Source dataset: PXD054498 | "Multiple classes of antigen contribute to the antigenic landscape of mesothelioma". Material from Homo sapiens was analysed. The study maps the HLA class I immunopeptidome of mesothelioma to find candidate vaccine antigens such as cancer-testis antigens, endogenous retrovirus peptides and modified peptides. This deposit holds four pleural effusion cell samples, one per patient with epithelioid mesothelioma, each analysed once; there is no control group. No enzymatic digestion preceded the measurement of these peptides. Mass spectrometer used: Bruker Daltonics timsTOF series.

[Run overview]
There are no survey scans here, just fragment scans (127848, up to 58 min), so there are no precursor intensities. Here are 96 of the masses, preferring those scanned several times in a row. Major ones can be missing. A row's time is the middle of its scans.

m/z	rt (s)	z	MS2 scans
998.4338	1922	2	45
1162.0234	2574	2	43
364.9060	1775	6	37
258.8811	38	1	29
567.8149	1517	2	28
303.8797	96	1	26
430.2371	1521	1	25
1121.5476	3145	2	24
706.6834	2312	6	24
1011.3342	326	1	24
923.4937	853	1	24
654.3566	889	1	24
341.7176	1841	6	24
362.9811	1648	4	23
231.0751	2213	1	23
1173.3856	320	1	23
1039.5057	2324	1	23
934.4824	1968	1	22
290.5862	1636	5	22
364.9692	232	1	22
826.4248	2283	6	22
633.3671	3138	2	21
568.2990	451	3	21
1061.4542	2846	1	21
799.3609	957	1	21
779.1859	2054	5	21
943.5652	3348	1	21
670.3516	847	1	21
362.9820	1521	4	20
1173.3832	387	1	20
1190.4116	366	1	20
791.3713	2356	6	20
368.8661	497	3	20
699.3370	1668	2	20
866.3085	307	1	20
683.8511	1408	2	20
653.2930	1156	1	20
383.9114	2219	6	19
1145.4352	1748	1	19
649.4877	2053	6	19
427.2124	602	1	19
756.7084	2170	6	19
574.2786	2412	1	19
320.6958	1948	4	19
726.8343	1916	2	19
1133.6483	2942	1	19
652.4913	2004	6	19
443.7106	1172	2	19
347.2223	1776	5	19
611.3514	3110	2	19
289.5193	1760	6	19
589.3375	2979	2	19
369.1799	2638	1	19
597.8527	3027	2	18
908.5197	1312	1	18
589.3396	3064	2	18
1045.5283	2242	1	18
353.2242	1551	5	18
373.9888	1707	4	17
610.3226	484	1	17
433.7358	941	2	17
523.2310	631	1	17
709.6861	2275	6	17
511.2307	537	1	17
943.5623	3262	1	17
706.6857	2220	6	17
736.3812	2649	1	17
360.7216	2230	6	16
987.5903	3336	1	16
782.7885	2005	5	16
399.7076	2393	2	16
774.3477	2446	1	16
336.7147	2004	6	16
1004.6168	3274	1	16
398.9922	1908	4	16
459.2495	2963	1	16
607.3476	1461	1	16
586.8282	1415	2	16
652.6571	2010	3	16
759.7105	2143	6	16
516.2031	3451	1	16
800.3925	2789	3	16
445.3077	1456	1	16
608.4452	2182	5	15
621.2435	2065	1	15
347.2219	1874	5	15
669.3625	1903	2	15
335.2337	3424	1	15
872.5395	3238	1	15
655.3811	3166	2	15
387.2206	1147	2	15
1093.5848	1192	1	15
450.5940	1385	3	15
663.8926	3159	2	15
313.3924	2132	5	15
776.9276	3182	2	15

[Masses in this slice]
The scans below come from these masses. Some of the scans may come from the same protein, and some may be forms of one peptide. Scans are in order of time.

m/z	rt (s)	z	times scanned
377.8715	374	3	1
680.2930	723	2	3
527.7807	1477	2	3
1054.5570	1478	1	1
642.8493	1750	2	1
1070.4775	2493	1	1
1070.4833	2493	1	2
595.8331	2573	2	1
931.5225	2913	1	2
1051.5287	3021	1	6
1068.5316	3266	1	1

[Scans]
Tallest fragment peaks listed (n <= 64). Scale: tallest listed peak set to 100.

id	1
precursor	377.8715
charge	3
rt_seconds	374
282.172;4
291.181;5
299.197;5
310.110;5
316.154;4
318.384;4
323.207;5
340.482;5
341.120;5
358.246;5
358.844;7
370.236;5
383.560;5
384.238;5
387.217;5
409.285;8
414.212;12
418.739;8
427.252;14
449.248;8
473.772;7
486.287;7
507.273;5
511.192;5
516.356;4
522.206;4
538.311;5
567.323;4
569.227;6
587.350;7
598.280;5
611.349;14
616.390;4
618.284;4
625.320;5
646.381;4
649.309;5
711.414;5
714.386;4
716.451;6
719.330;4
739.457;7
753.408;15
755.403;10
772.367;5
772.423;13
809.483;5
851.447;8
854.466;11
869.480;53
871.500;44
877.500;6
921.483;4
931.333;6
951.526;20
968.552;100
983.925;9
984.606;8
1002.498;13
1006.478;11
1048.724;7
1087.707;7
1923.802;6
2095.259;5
Possible peptides:
1. YVVYKSIPY 0.65
2. none of these 0.35
Source protein: Hydroxyproline dehydrogenase (PRODH2, Q9UF12), if the peptide is right
Identified fragments: 418.739 b7-17(2+); 427.252 b7(2+); 507.273 b4-18; 753.408 y6-17; 851.447 y7-18; 869.480 y7; 951.526 y8-17; 968.552 y8

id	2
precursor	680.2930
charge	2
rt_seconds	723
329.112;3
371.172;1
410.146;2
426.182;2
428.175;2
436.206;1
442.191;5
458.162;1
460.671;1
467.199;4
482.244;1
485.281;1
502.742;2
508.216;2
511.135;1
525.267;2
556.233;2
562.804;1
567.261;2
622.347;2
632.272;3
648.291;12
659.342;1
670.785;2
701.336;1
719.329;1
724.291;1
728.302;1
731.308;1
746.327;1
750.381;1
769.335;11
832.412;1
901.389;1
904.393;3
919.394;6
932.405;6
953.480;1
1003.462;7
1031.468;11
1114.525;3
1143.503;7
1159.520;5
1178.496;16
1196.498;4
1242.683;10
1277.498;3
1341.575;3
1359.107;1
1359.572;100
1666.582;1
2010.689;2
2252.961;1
Possible peptides:
1. SEMQRHYVM[+15.9949]Y 0.99
Source protein: TLE family member 5 (TLE5, Q08117)
Identified fragments: 329.112 y2; 428.175 y3; 458.162 b4-18; 632.272 b5; 648.291 prec-64(2+); 728.302 y5; 769.335 b6; 904.393 a7; 932.405 b7; 1003.462 a8; 1031.468 b8; 1143.503 y8; 1178.496 b9; 1359.572 prec

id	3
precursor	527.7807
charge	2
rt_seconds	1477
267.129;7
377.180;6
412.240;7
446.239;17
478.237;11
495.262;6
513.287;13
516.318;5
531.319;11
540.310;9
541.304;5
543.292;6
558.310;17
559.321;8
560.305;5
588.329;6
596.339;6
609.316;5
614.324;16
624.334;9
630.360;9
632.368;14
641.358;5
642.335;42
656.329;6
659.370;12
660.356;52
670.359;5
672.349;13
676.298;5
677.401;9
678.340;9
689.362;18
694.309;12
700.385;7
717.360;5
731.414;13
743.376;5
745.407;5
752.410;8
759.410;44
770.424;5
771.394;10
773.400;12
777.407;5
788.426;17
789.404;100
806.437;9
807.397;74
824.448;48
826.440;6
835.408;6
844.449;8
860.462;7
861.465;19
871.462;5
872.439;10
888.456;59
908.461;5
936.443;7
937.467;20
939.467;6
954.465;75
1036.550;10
Possible peptides:
1. VMKSLTQTF 0.99
Source protein: Deoxynucleotidyltransferase terminal-interacting protein 2 (DNTTIP2, Q5QJE6)
Identified fragments: 267.129 y2; 377.180 y3-18; 446.239 b4; 478.237 y8(2+); 531.319 a5; 541.304 b5-18; 559.321 b5; 609.316 y5; 632.368 a6; 660.356 b6; 678.340 y6-18; 770.424 b7-18; 771.394 b7-17; 788.426 b7; 806.437 y7-18; 807.397 y7-17; 824.448 y7; 871.462 b8-18; 872.439 b8-17; 937.467 y8-18
Looks chimeric with: VFIRGGEEF, charge 2, m/z 527.27; its peaks: 516.318 b4; 630.360 b6; 694.309 y6; 759.410 b7; 888.456 b8; 954.465 y8

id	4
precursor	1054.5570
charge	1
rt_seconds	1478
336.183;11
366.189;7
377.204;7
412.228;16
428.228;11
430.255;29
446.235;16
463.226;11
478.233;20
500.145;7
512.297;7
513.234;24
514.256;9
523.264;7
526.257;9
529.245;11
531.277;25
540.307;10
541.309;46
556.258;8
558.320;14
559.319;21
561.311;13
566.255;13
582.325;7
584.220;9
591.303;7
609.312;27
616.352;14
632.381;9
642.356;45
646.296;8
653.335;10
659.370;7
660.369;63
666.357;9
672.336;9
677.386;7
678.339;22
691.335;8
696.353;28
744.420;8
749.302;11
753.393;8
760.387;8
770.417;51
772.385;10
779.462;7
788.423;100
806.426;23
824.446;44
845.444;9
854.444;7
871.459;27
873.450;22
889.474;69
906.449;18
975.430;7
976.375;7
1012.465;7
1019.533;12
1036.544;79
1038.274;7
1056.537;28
Same neutral mass as scan 3, in a different charge state and at about the same time. Recurring here: scan 3's b4, b5, b6, b7, y5 and y7.
Possible peptides:
1. VMKSLTQTF 0.99
Source protein: Deoxynucleotidyltransferase terminal-interacting protein 2 (DNTTIP2, Q5QJE6)
Identified fragments: 428.228 b4-18; 430.255 internal KSLT; 446.235 b4; 478.233 y4-18; 541.309 b5-18; 559.319 b5; 591.303 y5-18; 609.312 y5; 632.381 a6; 642.356 b6-18; 660.369 b6; 678.339 y6-18; 696.353 y6; 770.417 b7-18; 788.423 b7; 806.426 y7-18; 824.446 y7; 871.459 b8-18; 889.474 b8; 1036.544 prec-18

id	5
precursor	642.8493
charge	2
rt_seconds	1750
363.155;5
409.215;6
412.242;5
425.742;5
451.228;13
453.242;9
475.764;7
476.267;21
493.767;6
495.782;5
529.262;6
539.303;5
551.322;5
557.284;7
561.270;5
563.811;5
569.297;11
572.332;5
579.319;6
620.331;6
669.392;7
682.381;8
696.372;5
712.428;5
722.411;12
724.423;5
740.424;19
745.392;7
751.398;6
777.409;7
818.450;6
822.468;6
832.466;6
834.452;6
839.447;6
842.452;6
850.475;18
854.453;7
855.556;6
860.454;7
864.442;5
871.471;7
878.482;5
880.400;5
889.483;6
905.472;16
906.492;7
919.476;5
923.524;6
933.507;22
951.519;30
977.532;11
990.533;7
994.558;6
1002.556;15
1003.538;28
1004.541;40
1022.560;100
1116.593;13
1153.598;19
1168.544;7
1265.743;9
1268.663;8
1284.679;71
Possible peptides:
1. APNPAKATVTAMI 0.99
Source protein: Double-stranded RNA-binding protein Staufen homolog 1 (STAU1, O95793)
Identified fragments: 363.155 b4-17; 409.215 y8-17(2+); 425.742 b9(2+); 451.228 b5; 476.267 b10(2+); 551.322 a6; 579.319 b6; 751.398 b8; 822.468 a9; 832.466 b9-18; 834.452 y8; 850.475 b9; 923.524 a10; 933.507 b10-18; 951.519 b10; 994.558 a11; 1002.556 y10; 1004.541 b11-18; 1022.560 b11; 1116.593 y11; 1153.598 b12; 1284.679 prec

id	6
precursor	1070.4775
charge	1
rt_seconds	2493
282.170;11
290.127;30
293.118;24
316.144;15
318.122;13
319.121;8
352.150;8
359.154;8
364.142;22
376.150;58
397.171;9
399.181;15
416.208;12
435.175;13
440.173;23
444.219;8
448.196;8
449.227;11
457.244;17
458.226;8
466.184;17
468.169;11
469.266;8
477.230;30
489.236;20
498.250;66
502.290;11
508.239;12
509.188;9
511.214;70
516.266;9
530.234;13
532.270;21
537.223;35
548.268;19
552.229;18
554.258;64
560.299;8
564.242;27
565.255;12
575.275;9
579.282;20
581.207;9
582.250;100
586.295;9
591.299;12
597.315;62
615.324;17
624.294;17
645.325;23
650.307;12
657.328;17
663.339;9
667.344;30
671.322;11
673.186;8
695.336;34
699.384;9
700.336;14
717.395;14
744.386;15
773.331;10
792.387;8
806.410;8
Possible peptides:
1. FYEAAIPEM 0.99
Source protein: Activating signal cointegrator 1 complex subunit 2 (ASCC2, Q9H1I8)
Identified fragments: 364.142 internal YEA; 376.150 y3; 440.173 b3; 489.236 y4; 511.214 b4; 554.258 a5; 564.242 b5-18; 565.255 b5-18 iso1; 582.250 b5; 667.344 a6; 695.336 b6; 792.387 b7

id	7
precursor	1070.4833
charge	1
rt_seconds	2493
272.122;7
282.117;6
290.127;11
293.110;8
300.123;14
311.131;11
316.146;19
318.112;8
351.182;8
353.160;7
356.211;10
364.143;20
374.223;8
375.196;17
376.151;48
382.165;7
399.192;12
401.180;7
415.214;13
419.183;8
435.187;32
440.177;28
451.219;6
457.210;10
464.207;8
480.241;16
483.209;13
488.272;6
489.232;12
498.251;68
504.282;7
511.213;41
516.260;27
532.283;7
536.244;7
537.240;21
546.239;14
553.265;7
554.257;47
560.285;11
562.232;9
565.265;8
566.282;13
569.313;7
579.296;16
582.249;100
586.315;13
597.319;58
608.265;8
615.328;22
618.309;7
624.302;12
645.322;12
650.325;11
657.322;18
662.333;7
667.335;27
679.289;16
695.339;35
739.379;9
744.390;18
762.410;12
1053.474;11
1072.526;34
The same precursor as scan 6 and at about the same time. Recurring here: scan 6's b3, b4, b5, b6, y3 and y4.
Possible peptides:
1. FYEAAIPEM 0.99
Source protein: Activating signal cointegrator 1 complex subunit 2 (ASCC2, Q9H1I8)
Identified fragments: 272.122 internal EAA; 311.131 b2; 364.143 internal YEA; 376.151 y3; 435.187 internal YEAA; 440.177 b3; 489.232 y4; 511.213 b4; 554.257 a5; 582.249 b5; 667.335 a6; 695.339 b6

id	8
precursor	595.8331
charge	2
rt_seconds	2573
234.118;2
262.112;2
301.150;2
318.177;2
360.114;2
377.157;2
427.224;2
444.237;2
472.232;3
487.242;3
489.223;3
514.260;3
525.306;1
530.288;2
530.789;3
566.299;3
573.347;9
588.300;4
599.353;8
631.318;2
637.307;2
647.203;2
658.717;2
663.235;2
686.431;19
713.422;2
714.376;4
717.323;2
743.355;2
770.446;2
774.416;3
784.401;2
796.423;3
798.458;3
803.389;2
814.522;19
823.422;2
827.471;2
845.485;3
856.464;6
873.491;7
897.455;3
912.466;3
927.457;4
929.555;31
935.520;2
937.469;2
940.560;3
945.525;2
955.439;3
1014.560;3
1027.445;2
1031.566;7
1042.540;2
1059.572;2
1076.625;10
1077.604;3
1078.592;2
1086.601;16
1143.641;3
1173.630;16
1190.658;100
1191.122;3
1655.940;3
Possible peptides:
1. NFDKIRVWL 0.99
Source protein: Endoplasmic reticulum aminopeptidase 1 (ERAP1, Q9NZ08)
Identified fragments: 234.118 a2; 262.112 b2; 301.150 b5-17(2+); 318.177 y2; 360.114 b3-17; 530.288 b8(2+); 573.347 y4; 686.431 y5; 774.416 b6; 814.522 y6; 845.485 a7; 856.464 b7-17; 873.491 b7; 929.555 y7; 1031.566 a8; 1042.540 b8-17; 1059.572 b8; 1076.625 y8; 1190.658 prec

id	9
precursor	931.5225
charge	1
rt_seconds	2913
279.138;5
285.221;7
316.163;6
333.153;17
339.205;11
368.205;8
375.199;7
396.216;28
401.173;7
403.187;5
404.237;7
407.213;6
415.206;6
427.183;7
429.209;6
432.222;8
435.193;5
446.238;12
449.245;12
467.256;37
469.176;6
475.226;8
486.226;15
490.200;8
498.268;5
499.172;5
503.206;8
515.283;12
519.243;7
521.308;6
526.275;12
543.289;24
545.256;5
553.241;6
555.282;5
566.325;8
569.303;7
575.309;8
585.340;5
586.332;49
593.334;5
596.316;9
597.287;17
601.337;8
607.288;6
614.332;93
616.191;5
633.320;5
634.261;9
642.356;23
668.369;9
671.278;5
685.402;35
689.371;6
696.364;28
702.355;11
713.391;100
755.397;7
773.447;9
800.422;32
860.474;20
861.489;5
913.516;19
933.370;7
Possible peptides:
1. APLGQFVSL 0.99
Source protein: RING finger protein 44 (RNF44, Q7L0R7)
Identified fragments: 333.153 internal GQF; 339.205 b4; 375.199 internal QFV; 396.216 internal PLGQ; 432.222 internal GQFV; 446.238 internal LGQF; 449.245 b5-18; 467.256 b5; 543.289 internal PLGQF; 575.309 y5-18; 586.332 a6; 593.334 y5; 596.316 b6-18; 597.287 b6-17; 614.332 b6; 633.320 y6-17; 642.356 internal PLGQFV; 685.402 a7; 696.364 b7-17; 713.391 b7; 800.422 b8; 860.474 y8; 861.489 y8 iso1; 913.516 prec-18

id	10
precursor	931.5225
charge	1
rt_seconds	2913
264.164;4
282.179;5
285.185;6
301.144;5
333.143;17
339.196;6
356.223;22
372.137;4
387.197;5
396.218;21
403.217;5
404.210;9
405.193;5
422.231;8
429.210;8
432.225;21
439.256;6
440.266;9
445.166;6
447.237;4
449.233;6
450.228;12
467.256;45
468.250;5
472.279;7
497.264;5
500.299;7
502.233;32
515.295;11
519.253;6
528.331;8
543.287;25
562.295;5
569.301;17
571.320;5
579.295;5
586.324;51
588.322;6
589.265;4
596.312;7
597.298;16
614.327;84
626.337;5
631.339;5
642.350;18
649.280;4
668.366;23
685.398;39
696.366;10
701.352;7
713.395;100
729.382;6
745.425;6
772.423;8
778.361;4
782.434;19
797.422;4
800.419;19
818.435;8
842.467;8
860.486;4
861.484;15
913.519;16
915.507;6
Same precursor as scan 9 and at about the same time. The peaks in common include that scan's b4, b5, b6, b7, b8 and y8.
Possible peptides:
1. APLGQFVSL 0.99
Source protein: RING finger protein 44 (RNF44, Q7L0R7)
Identified fragments: 282.179 b3; 339.196 b4; 396.218 internal PLGQ; 432.225 internal GQFV; 439.256 a5; 450.228 b5-17; 467.256 b5; 543.287 internal PLGQF; 586.324 a6; 596.312 b6-18; 597.298 b6-17; 614.327 b6; 642.350 internal PLGQFV; 685.398 a7; 696.366 b7-17; 713.395 b7; 745.425 y7-18; 772.423 a8; 800.419 b8; 842.467 y8-18; 860.486 y8; 913.519 prec-18

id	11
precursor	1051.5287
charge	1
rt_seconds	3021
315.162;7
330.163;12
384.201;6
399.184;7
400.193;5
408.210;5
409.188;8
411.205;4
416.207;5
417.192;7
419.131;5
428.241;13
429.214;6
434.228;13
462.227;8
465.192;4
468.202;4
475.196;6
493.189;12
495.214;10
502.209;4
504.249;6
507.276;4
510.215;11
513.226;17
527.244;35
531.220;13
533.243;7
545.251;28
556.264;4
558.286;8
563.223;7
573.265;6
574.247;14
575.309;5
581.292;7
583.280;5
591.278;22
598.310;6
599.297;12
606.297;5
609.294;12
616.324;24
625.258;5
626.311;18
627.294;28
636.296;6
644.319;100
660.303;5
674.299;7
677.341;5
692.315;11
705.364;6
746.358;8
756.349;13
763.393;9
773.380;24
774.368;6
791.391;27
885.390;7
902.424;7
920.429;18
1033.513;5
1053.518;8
Possible peptides:
1. SEISQVFEI 0.99
Source protein: Double-stranded RNA-binding protein Staufen homolog 1 (STAU1, O95793)
Identified fragments: 315.162 internal SQV; 330.163 b3; 399.184 b4-18; 408.210 y3; 417.192 b4; 428.241 internal ISQV; 462.227 internal SQVF; 507.276 y4; 527.244 b5-18; 545.251 b5; 616.324 a6; 626.311 b6-18; 627.294 b6-17; 644.319 b6; 763.393 a7; 773.380 b7-18; 774.368 b7-17; 791.391 b7; 902.424 b8-18; 920.429 b8; 1033.513 prec-18

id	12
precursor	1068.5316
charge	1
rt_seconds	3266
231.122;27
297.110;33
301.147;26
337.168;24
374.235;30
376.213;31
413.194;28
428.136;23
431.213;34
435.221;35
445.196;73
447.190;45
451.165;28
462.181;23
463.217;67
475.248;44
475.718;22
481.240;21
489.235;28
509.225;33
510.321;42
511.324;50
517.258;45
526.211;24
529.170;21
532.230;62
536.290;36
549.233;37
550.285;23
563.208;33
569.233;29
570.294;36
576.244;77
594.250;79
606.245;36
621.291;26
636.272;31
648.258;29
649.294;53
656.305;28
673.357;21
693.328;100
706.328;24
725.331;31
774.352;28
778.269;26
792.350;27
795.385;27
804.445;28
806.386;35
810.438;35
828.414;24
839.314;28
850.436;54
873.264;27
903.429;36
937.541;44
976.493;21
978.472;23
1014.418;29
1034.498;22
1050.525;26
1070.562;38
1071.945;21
Possible peptides:
1. VYEAMVPLF 0.99
Source protein: Ethanolaminephosphotransferase 1 (SELENOI, Q9C0D9)
Identified fragments: 376.213 y3; 435.221 a4; 445.196 b4-18; 463.217 b4; 576.244 b5-18; 594.250 b5; 693.328 b6; 806.386 y7; 903.429 b8; 1050.525 prec-18

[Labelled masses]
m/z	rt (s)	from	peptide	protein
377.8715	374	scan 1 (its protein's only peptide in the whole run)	YVVYKSIPY (uncertain)	PRODH2, if the peptide is right (rests on one peptide)
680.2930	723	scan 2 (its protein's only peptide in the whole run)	SEMQRHYVM[+15.9949]Y	TLE5 (rests on one peptide)
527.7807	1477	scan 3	VMKSLTQTF	DNTTIP2
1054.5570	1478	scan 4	VMKSLTQTF	DNTTIP2
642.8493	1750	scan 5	APNPAKATVTAMI	STAU1
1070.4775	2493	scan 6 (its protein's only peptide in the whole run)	FYEAAIPEM	ASCC2 (rests on one peptide)
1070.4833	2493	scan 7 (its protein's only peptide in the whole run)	FYEAAIPEM	ASCC2 (rests on one peptide)
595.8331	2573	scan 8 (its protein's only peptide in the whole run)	NFDKIRVWL	ERAP1 (rests on one peptide)
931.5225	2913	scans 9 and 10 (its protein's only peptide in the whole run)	APLGQFVSL	RNF44 (rests on one peptide)
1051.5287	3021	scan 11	SEISQVFEI	STAU1
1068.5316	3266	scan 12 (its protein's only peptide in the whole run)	VYEAMVPLF	SELENOI (rests on one peptide)

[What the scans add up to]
- Scans 5 and 11: 2 peptides of Double-stranded RNA-binding protein Staufen homolog 1 (STAU1, O95793). These scans cover residues 184-192 and 443-455 of its 577 residues.